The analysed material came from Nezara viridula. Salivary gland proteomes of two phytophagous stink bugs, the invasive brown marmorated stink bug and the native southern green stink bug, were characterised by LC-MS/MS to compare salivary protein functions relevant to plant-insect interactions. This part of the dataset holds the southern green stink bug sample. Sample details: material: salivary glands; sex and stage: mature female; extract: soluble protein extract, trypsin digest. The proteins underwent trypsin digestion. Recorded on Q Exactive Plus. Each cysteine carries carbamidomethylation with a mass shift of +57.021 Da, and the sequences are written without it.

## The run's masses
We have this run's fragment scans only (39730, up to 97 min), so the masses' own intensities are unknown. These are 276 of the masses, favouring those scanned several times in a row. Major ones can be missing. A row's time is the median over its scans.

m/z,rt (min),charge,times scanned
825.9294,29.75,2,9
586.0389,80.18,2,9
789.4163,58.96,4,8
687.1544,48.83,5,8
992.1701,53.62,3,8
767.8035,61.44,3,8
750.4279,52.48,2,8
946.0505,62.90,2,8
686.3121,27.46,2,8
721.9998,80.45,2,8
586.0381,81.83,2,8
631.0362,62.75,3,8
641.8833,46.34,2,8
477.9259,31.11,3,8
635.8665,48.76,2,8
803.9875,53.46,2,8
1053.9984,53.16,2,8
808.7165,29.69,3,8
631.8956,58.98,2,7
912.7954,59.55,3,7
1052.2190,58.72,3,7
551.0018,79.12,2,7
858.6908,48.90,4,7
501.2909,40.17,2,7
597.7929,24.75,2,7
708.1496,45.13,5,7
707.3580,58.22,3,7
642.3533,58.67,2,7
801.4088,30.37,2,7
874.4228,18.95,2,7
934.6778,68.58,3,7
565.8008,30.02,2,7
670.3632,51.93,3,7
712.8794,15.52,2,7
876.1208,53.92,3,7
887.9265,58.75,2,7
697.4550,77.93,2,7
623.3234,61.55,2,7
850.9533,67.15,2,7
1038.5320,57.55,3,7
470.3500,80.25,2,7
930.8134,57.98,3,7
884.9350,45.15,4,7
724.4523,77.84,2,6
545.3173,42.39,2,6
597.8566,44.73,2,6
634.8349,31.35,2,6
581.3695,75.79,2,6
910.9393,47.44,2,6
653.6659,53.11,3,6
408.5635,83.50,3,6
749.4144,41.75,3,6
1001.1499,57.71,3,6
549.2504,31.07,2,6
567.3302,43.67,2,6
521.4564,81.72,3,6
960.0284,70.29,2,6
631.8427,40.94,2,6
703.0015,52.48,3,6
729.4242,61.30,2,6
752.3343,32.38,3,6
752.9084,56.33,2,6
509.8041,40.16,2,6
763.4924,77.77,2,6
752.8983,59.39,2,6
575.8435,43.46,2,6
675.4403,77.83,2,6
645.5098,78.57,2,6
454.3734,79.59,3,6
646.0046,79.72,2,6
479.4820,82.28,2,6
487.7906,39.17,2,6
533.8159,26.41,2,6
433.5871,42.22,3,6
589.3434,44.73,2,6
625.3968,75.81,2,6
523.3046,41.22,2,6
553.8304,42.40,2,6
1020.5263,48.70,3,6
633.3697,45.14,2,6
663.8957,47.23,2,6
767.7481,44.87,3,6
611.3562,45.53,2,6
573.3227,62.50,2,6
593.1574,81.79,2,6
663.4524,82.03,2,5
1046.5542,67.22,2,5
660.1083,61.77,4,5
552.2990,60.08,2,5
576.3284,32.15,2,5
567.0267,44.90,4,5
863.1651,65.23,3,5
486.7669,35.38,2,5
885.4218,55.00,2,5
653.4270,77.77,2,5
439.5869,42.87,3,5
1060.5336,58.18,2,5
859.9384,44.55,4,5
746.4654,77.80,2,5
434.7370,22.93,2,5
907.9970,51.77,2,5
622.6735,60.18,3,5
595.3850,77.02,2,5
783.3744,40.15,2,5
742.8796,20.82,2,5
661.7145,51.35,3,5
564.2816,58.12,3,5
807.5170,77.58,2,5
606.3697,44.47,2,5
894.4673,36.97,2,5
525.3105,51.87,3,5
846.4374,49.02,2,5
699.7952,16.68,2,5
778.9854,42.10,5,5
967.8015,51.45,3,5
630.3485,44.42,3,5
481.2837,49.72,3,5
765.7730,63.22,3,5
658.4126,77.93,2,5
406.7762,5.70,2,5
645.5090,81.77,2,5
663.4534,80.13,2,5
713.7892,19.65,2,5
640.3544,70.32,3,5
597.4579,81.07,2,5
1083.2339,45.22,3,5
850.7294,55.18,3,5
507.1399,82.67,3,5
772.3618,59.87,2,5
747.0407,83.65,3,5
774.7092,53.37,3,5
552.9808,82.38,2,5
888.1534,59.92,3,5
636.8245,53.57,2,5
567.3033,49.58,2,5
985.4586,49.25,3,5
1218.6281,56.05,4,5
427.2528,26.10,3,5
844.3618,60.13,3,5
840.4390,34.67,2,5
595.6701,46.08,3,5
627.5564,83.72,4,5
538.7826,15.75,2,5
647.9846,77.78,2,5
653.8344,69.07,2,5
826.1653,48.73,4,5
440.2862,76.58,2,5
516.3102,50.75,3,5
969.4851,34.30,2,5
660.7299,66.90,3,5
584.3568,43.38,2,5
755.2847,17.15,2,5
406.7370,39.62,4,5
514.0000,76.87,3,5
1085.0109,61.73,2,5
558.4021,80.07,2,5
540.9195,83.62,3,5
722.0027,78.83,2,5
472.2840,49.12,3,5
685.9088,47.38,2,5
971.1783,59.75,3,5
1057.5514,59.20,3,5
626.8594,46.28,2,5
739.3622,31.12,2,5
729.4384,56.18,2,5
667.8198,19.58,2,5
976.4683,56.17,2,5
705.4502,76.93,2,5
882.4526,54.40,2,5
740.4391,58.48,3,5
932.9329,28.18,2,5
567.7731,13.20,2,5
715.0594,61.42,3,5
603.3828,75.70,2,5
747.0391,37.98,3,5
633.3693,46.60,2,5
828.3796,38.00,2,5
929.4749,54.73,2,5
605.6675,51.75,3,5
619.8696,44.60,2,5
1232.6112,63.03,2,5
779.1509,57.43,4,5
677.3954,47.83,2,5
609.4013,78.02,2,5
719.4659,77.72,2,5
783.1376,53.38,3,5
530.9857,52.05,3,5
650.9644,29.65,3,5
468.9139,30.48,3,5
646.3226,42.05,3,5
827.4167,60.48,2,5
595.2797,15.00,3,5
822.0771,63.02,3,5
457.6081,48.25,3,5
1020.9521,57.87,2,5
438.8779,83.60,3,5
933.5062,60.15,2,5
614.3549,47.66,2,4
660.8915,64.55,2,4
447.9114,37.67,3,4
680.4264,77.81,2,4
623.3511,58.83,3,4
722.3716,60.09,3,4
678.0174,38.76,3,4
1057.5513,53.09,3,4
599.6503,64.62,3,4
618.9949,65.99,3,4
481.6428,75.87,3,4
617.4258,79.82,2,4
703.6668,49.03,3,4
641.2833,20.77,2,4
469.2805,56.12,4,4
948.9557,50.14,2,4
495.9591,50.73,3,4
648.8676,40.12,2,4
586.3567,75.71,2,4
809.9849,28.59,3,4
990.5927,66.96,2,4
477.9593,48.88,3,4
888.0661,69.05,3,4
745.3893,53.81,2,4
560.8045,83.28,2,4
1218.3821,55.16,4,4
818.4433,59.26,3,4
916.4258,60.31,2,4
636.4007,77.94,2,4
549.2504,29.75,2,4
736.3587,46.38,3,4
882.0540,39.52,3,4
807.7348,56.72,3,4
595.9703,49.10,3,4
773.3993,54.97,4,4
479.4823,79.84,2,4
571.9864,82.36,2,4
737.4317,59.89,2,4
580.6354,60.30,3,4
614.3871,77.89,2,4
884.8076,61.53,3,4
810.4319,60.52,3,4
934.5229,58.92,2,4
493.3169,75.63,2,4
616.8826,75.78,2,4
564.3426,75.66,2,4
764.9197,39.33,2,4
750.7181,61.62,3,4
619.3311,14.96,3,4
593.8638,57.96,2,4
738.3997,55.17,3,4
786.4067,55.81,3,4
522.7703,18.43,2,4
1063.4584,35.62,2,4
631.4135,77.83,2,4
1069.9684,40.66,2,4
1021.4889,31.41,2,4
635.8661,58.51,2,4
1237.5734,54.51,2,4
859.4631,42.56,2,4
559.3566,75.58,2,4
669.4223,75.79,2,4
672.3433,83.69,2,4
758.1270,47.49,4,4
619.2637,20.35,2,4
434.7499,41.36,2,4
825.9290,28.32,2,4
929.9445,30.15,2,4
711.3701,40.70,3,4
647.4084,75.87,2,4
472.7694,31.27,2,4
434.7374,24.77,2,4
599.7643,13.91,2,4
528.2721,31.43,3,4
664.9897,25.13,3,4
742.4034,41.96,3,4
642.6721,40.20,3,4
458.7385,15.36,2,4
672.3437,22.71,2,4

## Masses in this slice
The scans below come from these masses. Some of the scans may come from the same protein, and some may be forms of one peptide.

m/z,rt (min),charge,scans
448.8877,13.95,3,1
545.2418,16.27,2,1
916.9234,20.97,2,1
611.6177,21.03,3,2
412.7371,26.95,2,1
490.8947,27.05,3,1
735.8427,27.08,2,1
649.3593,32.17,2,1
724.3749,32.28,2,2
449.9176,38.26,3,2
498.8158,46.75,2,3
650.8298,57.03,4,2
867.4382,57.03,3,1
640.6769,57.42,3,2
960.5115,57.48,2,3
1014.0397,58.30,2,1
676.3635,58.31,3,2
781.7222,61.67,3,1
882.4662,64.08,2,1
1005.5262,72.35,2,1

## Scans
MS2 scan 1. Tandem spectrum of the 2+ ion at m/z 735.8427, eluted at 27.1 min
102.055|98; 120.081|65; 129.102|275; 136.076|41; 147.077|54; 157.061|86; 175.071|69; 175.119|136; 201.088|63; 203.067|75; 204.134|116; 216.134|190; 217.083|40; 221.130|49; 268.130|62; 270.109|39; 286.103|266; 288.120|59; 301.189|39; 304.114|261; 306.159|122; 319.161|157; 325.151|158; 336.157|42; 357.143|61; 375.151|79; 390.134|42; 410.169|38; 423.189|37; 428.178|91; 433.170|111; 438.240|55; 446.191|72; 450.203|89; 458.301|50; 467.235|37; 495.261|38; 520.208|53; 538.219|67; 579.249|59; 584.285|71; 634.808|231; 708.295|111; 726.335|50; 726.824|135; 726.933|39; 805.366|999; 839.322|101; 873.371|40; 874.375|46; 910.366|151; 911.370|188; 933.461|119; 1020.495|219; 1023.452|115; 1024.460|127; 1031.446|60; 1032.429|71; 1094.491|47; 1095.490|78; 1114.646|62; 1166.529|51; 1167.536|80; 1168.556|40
Explained peaks: 175.119 = y(1) +R; 306.159 = y(2) +M; 805.366 = y(6); 933.461 = y(7) +K; 467.235 = y(7)++; 1020.495 = y(8) +S; 584.285 = y(9)++ +F; 634.808 = y(10)++ +T; 203.067 = b(2) +SD; 304.114 = b(3) +T; 538.219 = b(5) +FS; 286.103 = b(3)-H2O; 433.170 = b(4)-H2O; 520.208 = b(5)-H2O; 175.071 = a(2); 216.134 = int(SK); 217.083 = int(DT); 336.157 = int(TFS); 102.055 = imm(E); 120.081 = imm(F)
Putative peptide: SDTFSKPSWEMR 0.90

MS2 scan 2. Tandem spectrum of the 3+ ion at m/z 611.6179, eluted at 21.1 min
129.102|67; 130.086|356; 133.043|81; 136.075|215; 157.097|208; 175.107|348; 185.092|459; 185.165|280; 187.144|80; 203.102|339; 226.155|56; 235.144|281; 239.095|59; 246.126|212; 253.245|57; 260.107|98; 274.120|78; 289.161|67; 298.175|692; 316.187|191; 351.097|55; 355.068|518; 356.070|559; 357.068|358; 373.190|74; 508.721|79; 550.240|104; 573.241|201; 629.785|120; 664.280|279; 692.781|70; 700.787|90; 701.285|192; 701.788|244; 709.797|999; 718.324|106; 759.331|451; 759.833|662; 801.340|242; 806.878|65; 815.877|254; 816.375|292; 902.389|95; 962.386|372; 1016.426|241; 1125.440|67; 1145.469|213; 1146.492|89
Explained peaks: 289.161 = y(3) +GGR; 550.240 = y(5) +TC; 664.280 = y(6) +N; 801.340 = y(7) +H; 902.389 = y(8) +T; 1016.426 = y(9) +N; 508.721 = y(9)++; 1145.469 = y(10) +E; 573.241 = y(10)++; 629.785 = y(11)++ +I; 709.797 = y(12)++ +C; 759.331 = y(13)++ +V; 815.877 = y(14)++ +L; 203.102 = b(2) +TT; 316.187 = b(3) +L; 700.787 = y(12)-H2O++; 701.285 = y(12)-NH3++; 806.878 = y(14)-H2O++; 185.092 = b(2)-H2O; 298.175 = b(3)-H2O; 175.107 = a(2); 246.126 = int(CI-CO); 260.107 = int(VC); 274.120 = int(CI); 373.190 = int(LVC); 133.043 = imm(C(cam)); 701.788 = y(12)-NH3++ M+1; 759.833 = y(13)++ M+1; 816.375 = y(14)++ M+1
Putative peptide: TTLVCIENTHNTCGGR 0.99

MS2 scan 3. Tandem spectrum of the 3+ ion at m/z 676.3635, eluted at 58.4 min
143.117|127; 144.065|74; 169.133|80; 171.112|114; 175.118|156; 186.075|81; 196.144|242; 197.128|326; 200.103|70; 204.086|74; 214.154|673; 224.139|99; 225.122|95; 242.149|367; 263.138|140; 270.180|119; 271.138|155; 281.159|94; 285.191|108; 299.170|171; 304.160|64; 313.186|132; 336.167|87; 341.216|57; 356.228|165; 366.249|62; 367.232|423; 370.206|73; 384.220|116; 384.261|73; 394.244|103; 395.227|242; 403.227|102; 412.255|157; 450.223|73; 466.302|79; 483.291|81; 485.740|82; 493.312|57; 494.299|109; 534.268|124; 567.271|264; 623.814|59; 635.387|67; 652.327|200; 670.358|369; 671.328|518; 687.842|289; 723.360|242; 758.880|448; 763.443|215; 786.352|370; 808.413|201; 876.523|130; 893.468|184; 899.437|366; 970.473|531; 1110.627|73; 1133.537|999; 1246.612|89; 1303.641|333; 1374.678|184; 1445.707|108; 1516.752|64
Explained peaks: 175.118 = y(1) +R; 304.160 = y(2) +E; 403.227 = y(3) +V; 534.268 = y(4) +M; 671.328 = y(5) +H; 336.167 = y(5)++; 786.352 = y(6) +D; 899.437 = y(7) +L; 450.223 = y(7)++; 970.473 = y(8) +A; 485.740 = y(8)++; 1133.537 = y(9) +Y; 567.271 = y(9)++; 1246.612 = y(10) +I; 623.814 = y(10)++; 1303.641 = y(11) +G; 652.327 = y(11)++; 1374.678 = y(12) +A; 687.842 = y(12)++; 1445.707 = y(13) +A; 723.360 = y(13)++; 1516.752 = y(14) +A; 758.880 = y(14)++; 808.413 = y(15)++ +V; 893.468 = y(17)++ +GL; 242.149 = b(2) +QI; 299.170 = b(3) +G; 412.255 = b(4) +L; 224.139 = b(2)-H2O; 225.122 = b(2)-NH3; 281.159 = b(3)-H2O; 394.244 = b(4)-H2O; 395.227 = b(4)-NH3; 493.312 = b(5)-H2O; 494.299 = b(5)-NH3; 635.387 = b(7)-H2O; 763.443 = b(9)-H2O; 876.523 = b(10)-H2O; 1110.627 = b(12)-H2O; 214.154 = a(2); 384.261 = a(4); 670.358 = precursor-H2O+++; 143.117 = int(IG-CO); 171.112 = int(IG); 200.103 = int(AAG); 270.180 = int(GLV); 271.138 = int(AAAG); 313.186 = int(VAAA); 341.216 = int(GLVA)
Putative peptide: QIGLVAAAGIYALDHMVER 0.99

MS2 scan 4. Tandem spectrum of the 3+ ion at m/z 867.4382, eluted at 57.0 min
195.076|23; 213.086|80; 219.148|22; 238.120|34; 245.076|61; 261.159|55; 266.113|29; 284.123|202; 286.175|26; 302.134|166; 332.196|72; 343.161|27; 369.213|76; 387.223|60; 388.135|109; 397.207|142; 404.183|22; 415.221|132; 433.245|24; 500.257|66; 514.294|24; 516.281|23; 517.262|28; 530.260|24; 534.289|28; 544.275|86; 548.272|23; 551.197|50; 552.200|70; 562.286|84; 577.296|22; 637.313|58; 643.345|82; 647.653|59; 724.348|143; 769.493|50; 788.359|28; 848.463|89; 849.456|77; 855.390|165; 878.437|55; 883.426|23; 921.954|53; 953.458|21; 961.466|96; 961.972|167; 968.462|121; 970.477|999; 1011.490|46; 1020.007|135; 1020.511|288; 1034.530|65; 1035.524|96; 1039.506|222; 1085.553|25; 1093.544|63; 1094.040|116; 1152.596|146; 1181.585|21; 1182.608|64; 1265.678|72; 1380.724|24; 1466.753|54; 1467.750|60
Explained peaks: 500.257 = y(4); 637.313 = y(5) +H; 724.348 = y(6) +S; 855.390 = y(7) +M; 968.462 = y(8) +L; 1039.506 = y(9) +A; 1152.596 = y(10) +L; 1265.678 = y(11) +L; 1466.753 = y(13) +SN; 878.437 = y(16)++ +GTM; 921.954 = y(17)++ +S; 970.477 = y(18)++ +P; 1020.007 = y(19)++ +V; 1093.544 = y(20)++ +F; 302.134 = b(3) +ETA; 415.221 = b(4) +L; 562.286 = b(5) +F; 961.466 = y(18)-H2O++; 961.972 = y(18)-NH3++; 1011.490 = y(19)-NH3++; 213.086 = b(2)-H2O; 284.123 = b(3)-H2O; 397.207 = b(4)-H2O; 544.275 = b(5)-H2O; 643.345 = b(6)-H2O; 387.223 = a(4); 534.289 = a(5); 261.159 = int(LF); 286.175 = int(TAL); 332.196 = int(ALF); 343.161 = int(PSGT); 433.245 = int(TALF); 1020.511 = y(19)++ M+1; 1094.040 = y(20)++ M+1; 1467.750 = y(13) M+1
Putative peptide: ETALFVPSGTMSNLLALMSHSHTR 0.99

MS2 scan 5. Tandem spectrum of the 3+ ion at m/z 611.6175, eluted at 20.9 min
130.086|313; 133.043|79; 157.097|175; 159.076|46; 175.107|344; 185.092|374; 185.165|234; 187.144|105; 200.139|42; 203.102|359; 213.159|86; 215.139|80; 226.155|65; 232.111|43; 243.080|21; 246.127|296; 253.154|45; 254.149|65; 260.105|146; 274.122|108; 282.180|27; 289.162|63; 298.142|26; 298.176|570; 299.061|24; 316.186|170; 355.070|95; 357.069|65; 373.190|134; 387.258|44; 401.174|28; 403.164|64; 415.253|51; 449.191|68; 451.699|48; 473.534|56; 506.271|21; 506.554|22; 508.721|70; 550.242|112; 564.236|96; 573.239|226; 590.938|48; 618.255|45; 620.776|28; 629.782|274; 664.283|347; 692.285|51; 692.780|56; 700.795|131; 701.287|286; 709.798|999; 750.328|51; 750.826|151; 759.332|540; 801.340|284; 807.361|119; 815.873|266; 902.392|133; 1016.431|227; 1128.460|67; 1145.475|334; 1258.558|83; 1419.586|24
Same precursor as scan 2 and at about the same time. The peaks in common include scan 2's y(9), y(9)++, y(10), y(10)++, y(11)++, y(12)++, y(13)++ and y(14)++.
Explained peaks: 289.162 = y(3) +GGR; 449.191 = y(4) +C; 550.242 = y(5) +T; 664.283 = y(6) +N; 801.340 = y(7) +H; 401.174 = y(7)++; 902.392 = y(8) +T; 451.699 = y(8)++; 1016.431 = y(9) +N; 508.721 = y(9)++; 1145.475 = y(10) +E; 573.239 = y(10)++; 1258.558 = y(11) +I; 629.782 = y(11)++; 709.798 = y(12)++ +C; 759.332 = y(13)++ +V; 506.554 = y(13)+++; 815.873 = y(14)++ +L; 203.102 = b(2) +TT; 316.186 = b(3) +L; 415.253 = b(4) +V; 564.236 = y(10)-H2O++; 620.776 = y(11)-H2O++; 700.795 = y(12)-H2O++; 701.287 = y(12)-NH3++; 750.328 = y(13)-H2O++; 807.361 = y(14)-NH3++; 185.092 = b(2)-H2O; 298.176 = b(3)-H2O; 175.107 = a(2); 387.258 = a(4); 185.165 = int(LV-CO); 187.144 = int(TL-CO); 213.159 = int(LV); 215.139 = int(TL); 232.111 = int(VC-CO); 246.127 = int(CI-CO); 260.105 = int(VC); 274.122 = int(CI); 373.190 = int(LVC); 403.164 = int(CIE); 133.043 = imm(C(cam))
Putative peptide: TTLVCIENTHNTCGGR 0.99

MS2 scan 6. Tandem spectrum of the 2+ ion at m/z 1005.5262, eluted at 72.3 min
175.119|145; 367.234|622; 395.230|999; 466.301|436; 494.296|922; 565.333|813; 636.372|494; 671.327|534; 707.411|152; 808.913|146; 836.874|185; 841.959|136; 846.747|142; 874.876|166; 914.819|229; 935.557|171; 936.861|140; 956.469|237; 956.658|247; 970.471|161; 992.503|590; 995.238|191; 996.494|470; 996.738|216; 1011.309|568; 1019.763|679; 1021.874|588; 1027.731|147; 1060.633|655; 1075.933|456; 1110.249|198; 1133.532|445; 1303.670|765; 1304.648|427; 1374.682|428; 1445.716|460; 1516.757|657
Compared with scan 3, this peptide measures about 17.03 Da lighter. Shared peaks include scan 3's y(1), y(5), y(8), y(9), y(12), y(13) and y(14). Moved by the same mass: that scan's b(4) to 395.230.
Explained peaks: 175.119 = y(1) +R; 671.327 = y(5); 970.471 = y(8) +ALD; 1133.532 = y(9) +Y; 1374.682 = y(12) +AGI; 1445.716 = y(13) +A; 1516.757 = y(14) +A; 395.230 = b(4); 494.296 = b(5) +V; 565.333 = b(6) +A; 636.372 = b(7) +A; 707.411 = b(8) +A; 367.234 = a(4); 466.301 = a(5)
Putative peptide: [-17.0265]-QIGLVAAAGIYALDHMVER 0.99

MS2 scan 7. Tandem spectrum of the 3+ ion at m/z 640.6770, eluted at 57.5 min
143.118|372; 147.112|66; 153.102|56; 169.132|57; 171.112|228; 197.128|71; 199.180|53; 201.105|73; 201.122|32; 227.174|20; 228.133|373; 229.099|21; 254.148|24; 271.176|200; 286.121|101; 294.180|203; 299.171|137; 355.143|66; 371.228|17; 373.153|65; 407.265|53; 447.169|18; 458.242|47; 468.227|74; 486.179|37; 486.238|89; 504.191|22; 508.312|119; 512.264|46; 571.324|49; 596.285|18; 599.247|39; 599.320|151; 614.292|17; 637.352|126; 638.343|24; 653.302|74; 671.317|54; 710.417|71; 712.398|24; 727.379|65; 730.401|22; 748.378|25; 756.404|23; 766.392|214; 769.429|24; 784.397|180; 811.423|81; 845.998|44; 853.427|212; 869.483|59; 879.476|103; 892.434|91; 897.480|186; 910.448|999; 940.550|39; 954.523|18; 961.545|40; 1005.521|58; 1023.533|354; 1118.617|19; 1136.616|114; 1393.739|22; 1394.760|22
Explained peaks: 147.112 = y(1) +K; 294.180 = y(2) +F; 407.265 = y(3) +I; 508.312 = y(4) +T; 637.352 = y(5) +E; 766.392 = y(6) +E; 853.427 = y(7) +S; 910.448 = y(8) +G; 1023.533 = y(9) +I; 512.264 = y(9)++; 1136.616 = y(10) +L; 811.423 = y(15)++; 171.112 = b(2) +GL; 228.133 = b(3) +G; 299.171 = b(4) +A; 671.317 = b(8); 784.397 = b(9) +L; 897.480 = b(10) +L; 748.378 = y(6)-H2O; 892.434 = y(8)-H2O; 1005.521 = y(9)-H2O; 153.102 = b(2)-H2O; 653.302 = b(8)-H2O; 879.476 = b(10)-H2O; 143.118 = a(2); 271.176 = a(4); 756.404 = a(9); 869.483 = a(10); 199.180 = int(LL-CO); 201.105 = int(PM-CO); 201.122 = int(SL); 227.174 = int(LL); 229.099 = int(PM); 286.121 = int(PMG); 371.228 = int(GSLL); 373.153 = int(PMGS); 447.169 = int(SEET); 486.238 = int(PMGSL); 599.320 = int(PMGSLL)
Putative peptide: GLGAPMGSLLIGSEETIFK 0.98

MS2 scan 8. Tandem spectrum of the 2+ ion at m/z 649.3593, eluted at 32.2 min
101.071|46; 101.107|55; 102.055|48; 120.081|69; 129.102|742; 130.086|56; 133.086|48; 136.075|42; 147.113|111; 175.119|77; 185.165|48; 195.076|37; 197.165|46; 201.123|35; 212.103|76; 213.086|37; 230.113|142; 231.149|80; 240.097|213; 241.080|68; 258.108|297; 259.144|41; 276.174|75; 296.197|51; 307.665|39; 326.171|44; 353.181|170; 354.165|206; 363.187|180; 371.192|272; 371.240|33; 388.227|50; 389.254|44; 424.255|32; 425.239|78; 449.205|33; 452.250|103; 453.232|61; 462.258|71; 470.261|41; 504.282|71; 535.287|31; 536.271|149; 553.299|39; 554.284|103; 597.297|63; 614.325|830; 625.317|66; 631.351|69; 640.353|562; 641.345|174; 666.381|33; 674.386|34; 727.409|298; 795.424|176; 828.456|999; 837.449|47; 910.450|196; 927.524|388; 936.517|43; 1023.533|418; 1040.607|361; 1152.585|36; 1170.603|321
Explained peaks: 175.119 = y(1) +R; 388.227 = y(3) +NV; 614.325 = y(5) +PE; 307.665 = y(5)++; 727.409 = y(6) +L; 828.456 = y(7) +T; 927.524 = y(8) +V; 1040.607 = y(9) +L; 258.108 = b(2) +QE; 371.192 = b(3) +L; 470.261 = b(4) +V; 597.297 = y(5)-NH3; 240.097 = b(2)-H2O; 241.080 = b(2)-NH3; 353.181 = b(3)-H2O; 354.165 = b(3)-NH3; 452.250 = b(4)-H2O; 453.232 = b(4)-NH3; 553.299 = b(5)-H2O; 554.284 = b(5)-NH3; 666.381 = b(6)-H2O; 101.071 = a(1); 230.113 = a(2); 640.353 = precursor-H2O++; 201.123 = int(VT); 102.055 = imm(E)
Putative peptide: QELVTLPENVR 0.99

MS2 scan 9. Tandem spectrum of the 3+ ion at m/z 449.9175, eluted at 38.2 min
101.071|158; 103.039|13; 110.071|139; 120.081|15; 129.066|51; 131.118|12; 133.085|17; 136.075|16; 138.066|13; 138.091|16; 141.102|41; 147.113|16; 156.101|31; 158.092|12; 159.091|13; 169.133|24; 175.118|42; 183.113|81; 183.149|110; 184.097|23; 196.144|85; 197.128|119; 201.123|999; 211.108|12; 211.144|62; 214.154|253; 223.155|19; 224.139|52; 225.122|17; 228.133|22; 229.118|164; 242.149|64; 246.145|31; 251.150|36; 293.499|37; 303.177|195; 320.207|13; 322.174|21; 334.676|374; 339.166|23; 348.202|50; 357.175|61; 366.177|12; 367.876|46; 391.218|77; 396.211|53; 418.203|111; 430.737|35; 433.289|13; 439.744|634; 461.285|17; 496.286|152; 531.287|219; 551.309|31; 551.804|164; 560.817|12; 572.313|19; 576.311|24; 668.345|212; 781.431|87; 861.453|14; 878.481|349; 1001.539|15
Explained peaks: 175.118 = y(1) +R; 303.177 = y(3) +GA; 418.203 = y(4) +D; 531.287 = y(5) +L; 668.345 = y(6) +H; 334.676 = y(6)++; 781.431 = y(7) +L; 391.218 = y(7)++; 878.481 = y(8) +P; 439.744 = y(8)++; 496.286 = y(9)++ +I; 229.118 = b(2) +DL; 357.175 = b(3) +Q; 158.092 = y(1)-NH3; 861.453 = y(8)-NH3; 430.737 = y(8)-H2O++; 551.309 = y(10)-H2O++; 211.108 = b(2)-H2O; 339.166 = b(3)-H2O; 201.123 = a(2); 129.066 = int(GA); 183.149 = int(IP-CO); 211.144 = int(IP); 214.154 = int(LQ-CO); 223.155 = int(LH-CO); 242.149 = int(LQ); 251.150 = int(LH); 348.202 = int(PLH); 366.177 = int(HLD); 461.285 = int(IPLH); 576.311 = int(PLHLD); 101.071 = imm(Q); 110.071 = imm(H)
Putative peptide: DLQIPLHLDGAR 0.99

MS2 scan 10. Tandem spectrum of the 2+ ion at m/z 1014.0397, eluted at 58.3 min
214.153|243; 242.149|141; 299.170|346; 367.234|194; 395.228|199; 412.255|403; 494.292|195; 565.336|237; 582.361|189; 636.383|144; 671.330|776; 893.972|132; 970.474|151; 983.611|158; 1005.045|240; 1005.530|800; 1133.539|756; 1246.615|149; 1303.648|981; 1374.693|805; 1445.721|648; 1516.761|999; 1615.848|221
Same neutral mass as scan 3, at another charge and at about the same time. The peaks in common include that scan's y(5), y(8), y(9), y(10), y(11), y(12), y(13) and y(14).
Explained peaks: 671.330 = y(5); 970.474 = y(8) +ALD; 1133.539 = y(9) +Y; 1246.615 = y(10) +I; 1303.648 = y(11) +G; 1374.693 = y(12) +A; 1445.721 = y(13) +A; 1516.761 = y(14) +A; 1615.848 = y(15) +V; 242.149 = b(2) +QI; 299.170 = b(3) +G; 412.255 = b(4) +L; 582.361 = b(6) +VA; 395.228 = b(4)-NH3; 494.292 = b(5)-NH3; 565.336 = b(6)-NH3; 214.153 = a(2); 1005.045 = precursor-H2O++; 1005.530 = precursor-NH3++
Putative peptide: QIGLVAAAGIYALDHMVER 0.99

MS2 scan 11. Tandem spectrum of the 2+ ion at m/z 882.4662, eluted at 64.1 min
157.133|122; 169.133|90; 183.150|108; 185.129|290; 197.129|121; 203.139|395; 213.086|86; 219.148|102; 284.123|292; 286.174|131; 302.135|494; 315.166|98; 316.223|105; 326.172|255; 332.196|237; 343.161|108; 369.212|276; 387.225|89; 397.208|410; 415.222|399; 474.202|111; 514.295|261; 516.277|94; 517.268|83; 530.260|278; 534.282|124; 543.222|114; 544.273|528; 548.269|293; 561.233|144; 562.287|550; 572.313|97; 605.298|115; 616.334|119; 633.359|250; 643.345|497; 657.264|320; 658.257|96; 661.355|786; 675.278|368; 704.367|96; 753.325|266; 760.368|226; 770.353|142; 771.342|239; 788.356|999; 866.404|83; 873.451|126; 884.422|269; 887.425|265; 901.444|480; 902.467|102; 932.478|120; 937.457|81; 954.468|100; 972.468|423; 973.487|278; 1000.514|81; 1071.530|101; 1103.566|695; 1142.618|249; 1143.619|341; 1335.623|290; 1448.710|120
Relative to scan 4, this peptide measures about 836.37 Da lighter. Shared peaks include that scan's b(3), b(4) and b(5). Moved by the same mass: scan 4's y(10) to 316.223 (y(3) here).
Explained peaks: 203.139 = y(2) +AL; 316.223 = y(3) +L; 302.135 = b(3) +ETA; 415.222 = b(4) +L; 562.287 = b(5) +F; 661.355 = b(6) +V; 902.467 = b(9) +PSG; 1335.623 = b(13); 1448.710 = b(14) +L; 185.129 = y(2)-H2O; 213.086 = b(2)-H2O; 284.123 = b(3)-H2O; 397.208 = b(4)-H2O; 544.273 = b(5)-H2O; 643.345 = b(6)-H2O; 387.225 = a(4); 633.359 = a(6); 286.174 = int(TAL); 315.166 = int(SNL); 332.196 = int(ALF); 343.161 = int(PSGT); 474.202 = int(PSGTM); 561.233 = int(PSGTMS)
Putative peptide: ETALFVPSGTMSNLLAL 0.99

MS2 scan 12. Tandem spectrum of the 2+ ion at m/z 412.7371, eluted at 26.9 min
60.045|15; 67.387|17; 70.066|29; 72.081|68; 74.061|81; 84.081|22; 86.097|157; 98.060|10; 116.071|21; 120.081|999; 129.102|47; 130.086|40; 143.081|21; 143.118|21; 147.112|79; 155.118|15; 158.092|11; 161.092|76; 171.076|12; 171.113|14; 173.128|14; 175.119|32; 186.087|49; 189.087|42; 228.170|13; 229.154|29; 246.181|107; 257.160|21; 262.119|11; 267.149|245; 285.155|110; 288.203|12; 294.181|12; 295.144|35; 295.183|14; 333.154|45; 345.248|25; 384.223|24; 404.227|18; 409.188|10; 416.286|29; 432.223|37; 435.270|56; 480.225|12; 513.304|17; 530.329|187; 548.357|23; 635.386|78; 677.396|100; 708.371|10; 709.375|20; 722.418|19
Explained peaks: 147.112 = y(1) +K; 246.181 = y(2) +V; 345.248 = y(3) +V; 416.286 = y(4) +A; 530.329 = y(5) +N; 677.396 = y(6) +F; 295.144 = b(2) +FF; 409.188 = b(3) +N; 480.225 = b(4) +A; 129.102 = y(1)-H2O; 130.086 = y(1)-NH3; 228.170 = y(2)-H2O; 229.154 = y(2)-NH3; 513.304 = y(5)-NH3; 267.149 = a(2); 404.227 = precursor-NH3++; 143.118 = int(AV-CO); 158.092 = int(NA-CO); 171.113 = int(AV); 186.087 = int(NA); 262.119 = int(FN); 285.155 = int(NAV); 333.154 = int(FNA); 384.223 = int(NAVV); 432.223 = int(FNAV); 72.081 = imm(V); 84.081 = imm(K-NH3); 120.081 = imm(F)
Putative peptide: FFNAVVK 0.99

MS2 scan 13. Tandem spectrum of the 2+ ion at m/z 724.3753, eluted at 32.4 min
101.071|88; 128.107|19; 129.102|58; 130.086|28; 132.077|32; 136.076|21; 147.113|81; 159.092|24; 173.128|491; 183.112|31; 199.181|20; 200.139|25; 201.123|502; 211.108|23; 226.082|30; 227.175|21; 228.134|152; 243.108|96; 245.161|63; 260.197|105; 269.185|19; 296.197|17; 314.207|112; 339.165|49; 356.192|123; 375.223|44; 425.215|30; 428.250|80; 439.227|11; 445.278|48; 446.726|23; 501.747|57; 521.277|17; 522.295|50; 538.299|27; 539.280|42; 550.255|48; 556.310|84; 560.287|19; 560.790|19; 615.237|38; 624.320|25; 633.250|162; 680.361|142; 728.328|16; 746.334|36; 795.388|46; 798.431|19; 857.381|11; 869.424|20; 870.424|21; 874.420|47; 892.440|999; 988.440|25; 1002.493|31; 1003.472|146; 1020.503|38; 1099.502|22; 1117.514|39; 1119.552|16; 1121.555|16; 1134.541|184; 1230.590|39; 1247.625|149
Explained peaks: 147.113 = y(1) +K; 260.197 = y(2) +I; 375.223 = y(3) +D; 522.295 = y(4) +F; 680.361 = y(6) +GT; 795.388 = y(7) +D; 892.440 = y(8) +P; 446.726 = y(8)++; 1020.503 = y(9) +Q; 1134.541 = y(10) +N; 1247.625 = y(11) +L; 624.320 = y(11)++; 201.123 = b(2) +TV; 314.207 = b(3) +L; 428.250 = b(4) +N; 556.310 = b(5) +Q; 129.102 = y(1)-H2O; 130.086 = y(1)-NH3; 1002.493 = y(9)-H2O; 1003.472 = y(9)-NH3; 501.747 = y(9)-H2O++; 1117.514 = y(10)-NH3; 1230.590 = y(11)-NH3; 183.112 = b(2)-H2O; 296.197 = b(3)-H2O; 538.299 = b(5)-H2O; 539.280 = b(5)-NH3; 173.128 = a(2); 200.139 = int(LN-CO); 228.134 = int(LN); 243.108 = int(NQ); 356.192 = int(LNQ); 633.250 = int(PDGTFD); 101.071 = imm(Q)
Putative peptide: TVLNQPDGTFDIK 0.99

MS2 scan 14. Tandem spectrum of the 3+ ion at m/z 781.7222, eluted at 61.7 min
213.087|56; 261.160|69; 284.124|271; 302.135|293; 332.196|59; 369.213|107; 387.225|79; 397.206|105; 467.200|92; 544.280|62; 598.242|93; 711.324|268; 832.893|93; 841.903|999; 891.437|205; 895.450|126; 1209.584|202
Compared with scan 4, this peptide measures about 257.15 Da lighter. The peaks in common include scan 4's b(3). Moved by the same mass, divided by the ion's charge: that scan's y(6) to 467.200 (y(4) here), y(7) to 598.242 (y(5) here), y(8) to 711.324 (y(6) here), y(10) to 895.450 (y(8) here), y(18)++ to 841.903 (y(16)++ here).
Explained peaks: 467.200 = y(4); 598.242 = y(5) +M; 711.324 = y(6) +L; 895.450 = y(8) +LA; 841.903 = y(16)++; 891.437 = y(17)++ +V; 302.135 = b(3) +ETA; 832.893 = y(16)-H2O++; 213.087 = b(2)-H2O; 284.124 = b(3)-H2O; 397.206 = b(4)-H2O; 544.280 = b(5)-H2O; 261.160 = int(LF); 332.196 = int(ALF)
Putative peptide: ETALFVPSGTMSNLLALMSHSH 0.90

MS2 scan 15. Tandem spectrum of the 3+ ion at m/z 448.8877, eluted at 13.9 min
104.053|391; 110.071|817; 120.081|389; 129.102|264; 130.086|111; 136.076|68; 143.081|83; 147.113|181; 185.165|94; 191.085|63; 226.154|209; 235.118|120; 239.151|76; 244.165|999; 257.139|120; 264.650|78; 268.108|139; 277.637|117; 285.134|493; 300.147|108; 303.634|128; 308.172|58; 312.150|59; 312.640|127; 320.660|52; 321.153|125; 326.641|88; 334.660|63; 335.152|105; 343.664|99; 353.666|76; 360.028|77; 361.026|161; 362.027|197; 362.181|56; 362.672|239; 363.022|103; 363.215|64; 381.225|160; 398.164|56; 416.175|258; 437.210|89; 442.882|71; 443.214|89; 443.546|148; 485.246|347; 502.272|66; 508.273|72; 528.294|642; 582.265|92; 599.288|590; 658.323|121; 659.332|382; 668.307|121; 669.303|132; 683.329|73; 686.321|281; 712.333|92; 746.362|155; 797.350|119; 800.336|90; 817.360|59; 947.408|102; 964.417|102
Explained peaks: 147.113 = y(1) +K; 244.165 = y(2) +P; 381.225 = y(3) +H; 528.294 = y(4) +F; 264.650 = y(4)++; 659.332 = y(5) +M; 746.362 = y(6) +S; 485.246 = b(4); 599.288 = b(5) +N; 300.147 = b(5)++; 686.321 = b(6) +S; 343.664 = b(6)++; 817.360 = b(7) +M; 129.102 = y(1)-H2O; 130.086 = y(1)-NH3; 226.154 = y(2)-H2O; 363.215 = y(3)-H2O; 239.151 = b(2)-NH3; 120.081 = b(2)-NH3++; 582.265 = b(5)-NH3; 668.307 = b(6)-H2O; 334.660 = b(6)-H2O++; 335.152 = b(6)-NH3++; 800.336 = b(7)-NH3; 947.408 = b(8)-NH3; 658.323 = a(6); 442.882 = precursor-H2O+++; 443.214 = precursor-NH3+++; 235.118 = int(HP); 257.139 = int(FH-CO); 285.134 = int(FH); 416.175 = int(MFH); 104.053 = imm(M); 110.071 = imm(H)
Putative peptide: VRDNNSMFHPK 0.99

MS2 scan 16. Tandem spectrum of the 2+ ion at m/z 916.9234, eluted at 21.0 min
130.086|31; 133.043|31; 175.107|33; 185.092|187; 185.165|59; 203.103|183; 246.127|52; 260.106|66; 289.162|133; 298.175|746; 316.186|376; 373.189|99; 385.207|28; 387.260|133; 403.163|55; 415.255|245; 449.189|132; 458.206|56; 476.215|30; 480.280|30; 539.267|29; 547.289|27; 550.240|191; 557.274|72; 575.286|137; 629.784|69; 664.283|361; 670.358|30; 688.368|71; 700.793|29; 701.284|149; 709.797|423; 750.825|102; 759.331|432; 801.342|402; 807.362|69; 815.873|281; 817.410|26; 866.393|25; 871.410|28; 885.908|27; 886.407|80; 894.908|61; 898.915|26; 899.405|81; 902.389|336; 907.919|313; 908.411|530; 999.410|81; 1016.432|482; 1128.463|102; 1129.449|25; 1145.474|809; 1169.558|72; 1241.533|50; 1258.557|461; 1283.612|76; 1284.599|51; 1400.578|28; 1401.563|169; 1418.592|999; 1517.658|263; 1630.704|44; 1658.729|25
The same neutral mass as scan 2, in a different charge state and at about the same time. Recurring here: that scan's y(7), y(8), y(9), y(10), y(11)++, y(12)++, y(13)++ and y(14)++.
Explained peaks: 289.162 = y(3) +GGR; 449.189 = y(4) +C; 550.240 = y(5) +T; 664.283 = y(6) +N; 801.342 = y(7) +H; 902.389 = y(8) +T; 1016.432 = y(9) +N; 1145.474 = y(10) +E; 1258.557 = y(11) +I; 629.784 = y(11)++; 1418.592 = y(12) +C; 709.797 = y(12)++; 1517.658 = y(13) +V; 759.331 = y(13)++; 815.873 = y(14)++ +L; 866.393 = y(15)++ +T; 203.103 = b(2) +TT; 316.186 = b(3) +L; 415.255 = b(4) +V; 575.286 = b(5) +C; 688.368 = b(6) +I; 817.410 = b(7) +E; 1169.558 = b(10) +NTH; 1283.612 = b(11) +N; 1658.729 = b(15); 999.410 = y(9)-NH3; 1241.533 = y(11)-NH3; 1400.578 = y(12)-H2O; 1401.563 = y(12)-NH3; 700.793 = y(12)-H2O++; 701.284 = y(12)-NH3++; 750.825 = y(13)-NH3++; 807.362 = y(14)-NH3++; 185.092 = b(2)-H2O; 298.175 = b(3)-H2O; 557.274 = b(5)-H2O; 670.358 = b(6)-H2O; 175.107 = a(2); 387.260 = a(4); 547.289 = a(5); 907.919 = precursor-H2O++; 908.411 = precursor-NH3++; 260.106 = int(VC); 373.189 = int(LVC); 403.163 = int(CIE); 133.043 = imm(C(cam))
Putative peptide: TTLVCIENTHNTCGGR 0.99

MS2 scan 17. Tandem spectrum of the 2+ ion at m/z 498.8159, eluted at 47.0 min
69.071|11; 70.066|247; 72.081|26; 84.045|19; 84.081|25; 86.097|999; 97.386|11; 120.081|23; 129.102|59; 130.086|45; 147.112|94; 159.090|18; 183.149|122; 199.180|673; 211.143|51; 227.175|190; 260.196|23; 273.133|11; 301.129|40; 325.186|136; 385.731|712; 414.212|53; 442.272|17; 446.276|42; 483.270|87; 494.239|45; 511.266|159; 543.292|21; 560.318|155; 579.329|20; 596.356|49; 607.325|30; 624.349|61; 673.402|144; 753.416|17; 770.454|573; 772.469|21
Explained peaks: 147.112 = y(1) +K; 260.196 = y(2) +I; 446.276 = y(3) +W; 560.318 = y(4) +N; 673.402 = y(5) +L; 770.454 = y(6) +P; 385.731 = y(6)++; 442.272 = y(7)++ +L; 227.175 = b(2) +IL; 129.102 = y(1)-H2O; 130.086 = y(1)-NH3; 543.292 = y(4)-NH3; 199.180 = a(2); 183.149 = int(LP-CO); 211.143 = int(LP); 273.133 = int(NW-CO); 301.129 = int(NW); 325.186 = int(PLN); 414.212 = int(LNW); 511.266 = int(PLNW); 624.349 = int(PLNWI); 70.066 = imm(P); 84.081 = imm(K-NH3); 86.097 = imm(L/I); 159.090 = imm(W)
Putative peptide: ILPLNWIK 0.99

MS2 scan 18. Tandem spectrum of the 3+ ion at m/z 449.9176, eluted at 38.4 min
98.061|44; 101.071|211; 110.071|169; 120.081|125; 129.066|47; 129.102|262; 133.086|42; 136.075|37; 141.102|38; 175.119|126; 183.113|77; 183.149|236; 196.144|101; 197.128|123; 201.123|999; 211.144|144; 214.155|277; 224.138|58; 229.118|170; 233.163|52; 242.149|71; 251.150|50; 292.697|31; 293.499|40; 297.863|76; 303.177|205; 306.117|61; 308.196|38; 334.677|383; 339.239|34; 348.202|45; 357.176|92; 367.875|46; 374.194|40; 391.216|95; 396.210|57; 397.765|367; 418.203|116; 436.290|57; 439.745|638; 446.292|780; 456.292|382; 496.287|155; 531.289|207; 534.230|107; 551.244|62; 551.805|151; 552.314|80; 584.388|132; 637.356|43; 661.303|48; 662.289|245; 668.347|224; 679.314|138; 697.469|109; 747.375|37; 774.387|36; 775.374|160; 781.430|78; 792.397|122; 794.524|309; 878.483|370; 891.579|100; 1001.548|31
The same precursor as scan 9 and at about the same time. Shared peaks include that scan's y(5), y(6), y(6)++, y(7), y(7)++, y(8), y(8)++ and y(9)++.
Explained peaks: 175.119 = y(1) +R; 303.177 = y(3) +GA; 418.203 = y(4) +D; 531.289 = y(5) +L; 668.347 = y(6) +H; 334.677 = y(6)++; 781.430 = y(7) +L; 391.216 = y(7)++; 878.483 = y(8) +P; 439.745 = y(8)++; 496.287 = y(9)++ +I; 229.118 = b(2) +DL; 357.176 = b(3) +Q; 201.123 = a(2); 129.066 = int(GA); 183.149 = int(IP-CO); 211.144 = int(IP); 214.155 = int(LQ-CO); 242.149 = int(LQ); 251.150 = int(LH); 348.202 = int(PLH); 101.071 = imm(Q); 110.071 = imm(H)
Putative peptide: DLQIPLHLDGAR 0.99
Another precursor seems to contribute: QGHLDQLLPPLKPLAR (4+), giving 456.292 = y(4); 584.388 = y(5); 679.314 = b(6); 697.469 = y(6); 792.397 = b(7); 794.524 = y(7); 891.579 = y(8)

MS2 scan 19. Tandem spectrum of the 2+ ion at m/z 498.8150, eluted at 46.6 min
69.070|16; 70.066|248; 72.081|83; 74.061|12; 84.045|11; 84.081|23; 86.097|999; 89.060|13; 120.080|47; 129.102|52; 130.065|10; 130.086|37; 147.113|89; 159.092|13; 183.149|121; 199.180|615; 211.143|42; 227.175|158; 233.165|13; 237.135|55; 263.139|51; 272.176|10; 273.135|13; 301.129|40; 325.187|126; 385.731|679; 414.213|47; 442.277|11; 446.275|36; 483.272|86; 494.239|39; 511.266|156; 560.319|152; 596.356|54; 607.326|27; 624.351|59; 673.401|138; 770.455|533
Same precursor as scan 17 and at about the same time. Shared peaks include scan 17's b(2), y(1), y(3), y(4), y(5), y(6), y(6)++ and y(7)++.
Explained peaks: 147.113 = y(1) +K; 446.275 = y(3) +WI; 560.319 = y(4) +N; 673.401 = y(5) +L; 770.455 = y(6) +P; 385.731 = y(6)++; 442.277 = y(7)++ +L; 227.175 = b(2) +IL; 129.102 = y(1)-H2O; 130.086 = y(1)-NH3; 199.180 = a(2); 183.149 = int(LP-CO); 211.143 = int(LP); 273.135 = int(NW-CO); 301.129 = int(NW); 325.187 = int(PLN); 414.213 = int(LNW); 511.266 = int(PLNW); 624.351 = int(PLNWI); 70.066 = imm(P); 84.081 = imm(K-NH3); 86.097 = imm(L/I); 159.092 = imm(W)
Putative peptide: ILPLNWIK 0.99

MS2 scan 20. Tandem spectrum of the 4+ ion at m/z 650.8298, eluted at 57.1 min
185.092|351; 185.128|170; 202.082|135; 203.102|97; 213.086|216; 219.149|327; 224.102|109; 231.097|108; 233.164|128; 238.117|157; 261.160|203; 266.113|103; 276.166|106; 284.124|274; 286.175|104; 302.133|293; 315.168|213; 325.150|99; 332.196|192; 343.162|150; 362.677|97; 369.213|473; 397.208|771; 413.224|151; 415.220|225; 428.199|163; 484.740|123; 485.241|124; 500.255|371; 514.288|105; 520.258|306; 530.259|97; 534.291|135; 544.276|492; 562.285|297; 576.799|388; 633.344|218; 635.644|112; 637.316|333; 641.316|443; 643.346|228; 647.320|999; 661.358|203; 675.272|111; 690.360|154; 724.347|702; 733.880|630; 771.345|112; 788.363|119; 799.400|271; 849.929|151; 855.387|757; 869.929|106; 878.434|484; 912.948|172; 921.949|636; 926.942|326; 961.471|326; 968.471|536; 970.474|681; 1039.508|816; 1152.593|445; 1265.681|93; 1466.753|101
The same neutral mass as scan 4, at another charge and at about the same time. Shared peaks include scan 4's y(8), y(9), y(10), y(11), y(13), y(16)++, y(17)++ and y(18)++.
Explained peaks: 276.166 = y(2) +TR; 413.224 = y(3) +H; 500.255 = y(4) +S; 637.316 = y(5) +H; 724.347 = y(6) +S; 362.677 = y(6)++; 855.387 = y(7) +M; 428.199 = y(7)++; 968.471 = y(8) +L; 484.740 = y(8)++; 1039.508 = y(9) +A; 520.258 = y(9)++; 1152.593 = y(10) +L; 576.799 = y(10)++; 1265.681 = y(11) +L; 633.344 = y(11)++; 690.360 = y(12)++ +N; 1466.753 = y(13) +S; 733.880 = y(13)++; 799.400 = y(14)++ +M; 849.929 = y(15)++ +T; 878.434 = y(16)++ +G; 921.949 = y(17)++ +S; 970.474 = y(18)++ +P; 647.320 = y(18)+++; 231.097 = b(2) +ET; 302.133 = b(3) +A; 415.220 = b(4) +L; 562.285 = b(5) +F; 661.358 = b(6) +V; 869.929 = y(16)-NH3++; 912.948 = y(17)-H2O++; 961.471 = y(18)-H2O++; 213.086 = b(2)-H2O; 284.124 = b(3)-H2O; 397.208 = b(4)-H2O; 544.276 = b(5)-H2O; 643.346 = b(6)-H2O; 203.102 = a(2); 534.291 = a(5); 185.092 = int(PS); 185.128 = int(AL); 202.082 = int(SN); 233.164 = int(LF-CO); 261.160 = int(LF); 286.175 = int(TAL); 315.168 = int(SNL); 332.196 = int(ALF); 343.162 = int(PSGT); 485.241 = y(8)++ M+1
Putative peptide: ETALFVPSGTMSNLLALMSHSHTR 0.99

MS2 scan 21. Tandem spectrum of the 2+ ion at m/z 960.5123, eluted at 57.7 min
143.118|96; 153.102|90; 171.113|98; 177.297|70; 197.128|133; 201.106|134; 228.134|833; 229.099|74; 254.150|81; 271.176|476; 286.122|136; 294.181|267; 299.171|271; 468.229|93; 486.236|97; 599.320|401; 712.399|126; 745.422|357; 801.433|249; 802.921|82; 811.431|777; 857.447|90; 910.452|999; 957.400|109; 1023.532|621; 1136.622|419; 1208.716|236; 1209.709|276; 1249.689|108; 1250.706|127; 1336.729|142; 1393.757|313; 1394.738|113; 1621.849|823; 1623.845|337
The same neutral mass as scan 7, at another charge and at about the same time. Shared peaks include scan 7's b(2), b(3), b(4), y(2), y(8), y(9), y(10) and y(15)++.
Explained peaks: 294.181 = y(2) +FK; 910.452 = y(8); 1023.532 = y(9) +I; 1136.622 = y(10) +L; 1336.729 = y(12) +SL; 1393.757 = y(13) +G; 1621.849 = y(15) +PM; 811.431 = y(15)++; 171.113 = b(2) +GL; 228.134 = b(3) +G; 299.171 = b(4) +A; 802.921 = y(15)-NH3++; 153.102 = b(2)-H2O; 143.118 = a(2); 271.176 = a(4); 201.106 = int(PM-CO); 229.099 = int(PM); 286.122 = int(PMG); 486.236 = int(PMGSL); 599.320 = int(PMGSLL)
Putative peptide: GLGAPMGSLLIGSEETIFK 0.99

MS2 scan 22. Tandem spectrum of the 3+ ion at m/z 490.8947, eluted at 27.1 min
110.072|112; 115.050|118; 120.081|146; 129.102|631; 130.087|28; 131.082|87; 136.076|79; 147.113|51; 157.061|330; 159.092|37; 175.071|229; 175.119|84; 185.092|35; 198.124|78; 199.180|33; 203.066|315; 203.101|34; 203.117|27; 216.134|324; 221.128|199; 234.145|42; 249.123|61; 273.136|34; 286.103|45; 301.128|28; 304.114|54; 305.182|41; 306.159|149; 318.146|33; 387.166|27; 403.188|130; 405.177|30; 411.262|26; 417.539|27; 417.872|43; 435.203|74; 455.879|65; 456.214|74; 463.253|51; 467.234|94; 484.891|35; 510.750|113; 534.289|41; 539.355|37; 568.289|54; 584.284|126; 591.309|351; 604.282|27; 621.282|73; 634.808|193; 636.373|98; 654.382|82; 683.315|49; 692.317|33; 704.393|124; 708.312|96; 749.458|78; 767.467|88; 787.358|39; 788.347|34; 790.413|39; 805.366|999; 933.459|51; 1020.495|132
The same neutral mass as scan 1, in a different charge state and at about the same time. The peaks in common include that scan's y(1), y(2), y(6), y(7), y(7)++, y(8), y(9)++ and y(10)++.
Explained peaks: 175.119 = y(1) +R; 306.159 = y(2) +M; 435.203 = y(3) +E; 621.282 = y(4) +W; 708.312 = y(5) +S; 805.366 = y(6) +P; 403.188 = y(6)++; 933.459 = y(7) +K; 467.234 = y(7)++; 1020.495 = y(8) +S; 510.750 = y(8)++; 584.284 = y(9)++ +F; 634.808 = y(10)++ +T; 692.317 = y(11)++ +D; 203.066 = b(2) +SD; 304.114 = b(3) +T; 787.358 = y(6)-H2O; 788.347 = y(6)-NH3; 683.315 = y(11)-H2O++; 286.103 = b(3)-H2O; 175.071 = a(2); 484.891 = precursor-H2O+++; 185.092 = int(PS); 198.124 = int(SK-H2O); 216.134 = int(SK); 221.128 = int(TF-CO); 249.123 = int(TF); 120.081 = imm(F); 159.092 = imm(W)
Putative peptide: SDTFSKPSWEMR 0.99
Another precursor seems to contribute: EVKPSILIGASAASK (3+), giving 147.113 = y(1); 234.145 = y(2); 305.182 = y(3); 463.253 = y(5); 534.289 = y(6); 591.309 = y(7); 654.382 = b(6); 704.393 = y(8); 767.467 = b(7)

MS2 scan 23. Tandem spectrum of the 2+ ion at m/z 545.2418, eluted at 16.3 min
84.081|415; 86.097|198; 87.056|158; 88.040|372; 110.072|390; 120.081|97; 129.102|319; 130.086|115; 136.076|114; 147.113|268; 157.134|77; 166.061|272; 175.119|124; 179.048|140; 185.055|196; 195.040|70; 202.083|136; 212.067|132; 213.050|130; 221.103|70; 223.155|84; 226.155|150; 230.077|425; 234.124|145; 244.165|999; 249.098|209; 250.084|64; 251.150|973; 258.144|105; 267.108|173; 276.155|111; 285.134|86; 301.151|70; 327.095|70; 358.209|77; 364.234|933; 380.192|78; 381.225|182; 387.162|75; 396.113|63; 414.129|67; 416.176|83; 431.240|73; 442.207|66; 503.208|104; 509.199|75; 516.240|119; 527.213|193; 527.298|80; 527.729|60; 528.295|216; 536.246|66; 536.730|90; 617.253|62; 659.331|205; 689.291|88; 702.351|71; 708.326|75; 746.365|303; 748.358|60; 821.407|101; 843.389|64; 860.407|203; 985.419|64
Relative to scan 15, the neutral mass is about 255.17 Da lighter. The peaks in common include scan 15's y(1), y(2), y(3), y(4), y(5) and y(6). Shifted by that mass: scan 15's b(4) to 230.077 (b(2) here).
Explained peaks: 147.113 = y(1) +K; 244.165 = y(2) +P; 381.225 = y(3) +H; 528.295 = y(4) +F; 659.331 = y(5) +M; 746.365 = y(6) +S; 860.407 = y(7) +N; 230.077 = b(2) +DN; 129.102 = y(1)-H2O; 130.086 = y(1)-NH3; 226.155 = y(2)-H2O; 843.389 = y(7)-NH3; 212.067 = b(2)-H2O; 213.050 = b(2)-NH3; 327.095 = b(3)-NH3; 414.129 = b(4)-NH3; 88.040 = a(1); 202.083 = a(2); 536.730 = precursor-NH3++; 416.176 = int(MFH); 503.208 = int(SMFH); 84.081 = imm(K-NH3); 87.056 = imm(N); 110.072 = imm(H); 120.081 = imm(F)
Putative peptide: DNNSMFHPK 0.99

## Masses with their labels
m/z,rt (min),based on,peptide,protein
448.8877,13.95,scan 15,VRDNNSMFHPK,Aromatic amino acid beta-eliminating lyase/threonine aldolase domain-containing protein (A0A9P0EC93)
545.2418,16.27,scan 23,DNNSMFHPK,Aromatic amino acid beta-eliminating lyase/threonine aldolase domain-containing protein (A0A9P0EC93)
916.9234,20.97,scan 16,TTLVCIENTHNTCGGR,Aromatic amino acid beta-eliminating lyase/threonine aldolase domain-containing protein (A0A9P0EC93)
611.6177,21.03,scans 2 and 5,TTLVCIENTHNTCGGR,Aromatic amino acid beta-eliminating lyase/threonine aldolase domain-containing protein (A0A9P0EC93)
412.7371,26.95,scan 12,FFNAVVK,Aromatic amino acid beta-eliminating lyase/threonine aldolase domain-containing protein (A0A9P0EC93)
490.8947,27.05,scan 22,SDTFSKPSWEMR,Aromatic amino acid beta-eliminating lyase/threonine aldolase domain-containing protein (A0A9P0EC93)
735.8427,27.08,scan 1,SDTFSKPSWEMR,Aromatic amino acid beta-eliminating lyase/threonine aldolase domain-containing protein (A0A9P0EC93)
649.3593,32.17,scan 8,QELVTLPENVR,Aromatic amino acid beta-eliminating lyase/threonine aldolase domain-containing protein (A0A9P0EC93)
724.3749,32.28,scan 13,TVLNQPDGTFDIK,Aromatic amino acid beta-eliminating lyase/threonine aldolase domain-containing protein (A0A9P0EC93)
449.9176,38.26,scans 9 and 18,DLQIPLHLDGAR,Aromatic amino acid beta-eliminating lyase/threonine aldolase domain-containing protein (A0A9P0EC93)
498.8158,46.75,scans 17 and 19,ILPLNWIK,Aromatic amino acid beta-eliminating lyase/threonine aldolase domain-containing protein (A0A9P0EC93)
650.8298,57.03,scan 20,ETALFVPSGTMSNLLALMSHSHTR,Aromatic amino acid beta-eliminating lyase/threonine aldolase domain-containing protein (A0A9P0EC93)
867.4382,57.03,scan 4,ETALFVPSGTMSNLLALMSHSHTR,Aromatic amino acid beta-eliminating lyase/threonine aldolase domain-containing protein (A0A9P0EC93)
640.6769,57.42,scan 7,GLGAPMGSLLIGSEETIFK,Aromatic amino acid beta-eliminating lyase/threonine aldolase domain-containing protein (A0A9P0EC93)
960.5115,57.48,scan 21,GLGAPMGSLLIGSEETIFK,Aromatic amino acid beta-eliminating lyase/threonine aldolase domain-containing protein (A0A9P0EC93)
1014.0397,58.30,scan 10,QIGLVAAAGIYALDHMVER,Aromatic amino acid beta-eliminating lyase/threonine aldolase domain-containing protein (A0A9P0EC93)
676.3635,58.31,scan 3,QIGLVAAAGIYALDHMVER,Aromatic amino acid beta-eliminating lyase/threonine aldolase domain-containing protein (A0A9P0EC93)
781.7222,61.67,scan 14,ETALFVPSGTMSNLLALMSHSH,Aromatic amino acid beta-eliminating lyase/threonine aldolase domain-containing protein (A0A9P0EC93)
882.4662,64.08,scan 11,ETALFVPSGTMSNLLAL,Aromatic amino acid beta-eliminating lyase/threonine aldolase domain-containing protein (A0A9P0EC93)
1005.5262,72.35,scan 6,[-17.0265]-QIGLVAAAGIYALDHMVER,Aromatic amino acid beta-eliminating lyase/threonine aldolase domain-containing protein (A0A9P0EC93)

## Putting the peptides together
- Scans 1, 2, 3, 4, 5, 6, 7, 8, 9, 10, 11, 12, 13, 14, 15, 16, 17, 18, 19, 20, 21, 22 and 23: 14 peptides of Aromatic amino acid beta-eliminating lyase/threonine aldolase domain-containing protein (NEZAVI_LOCUS5168, A0A9P0EC93). These scans cover residues 31-41, 47-58, 91-114, 144-156, 162-196, 204-222, 244-262 and 276-294 of its 407 residues.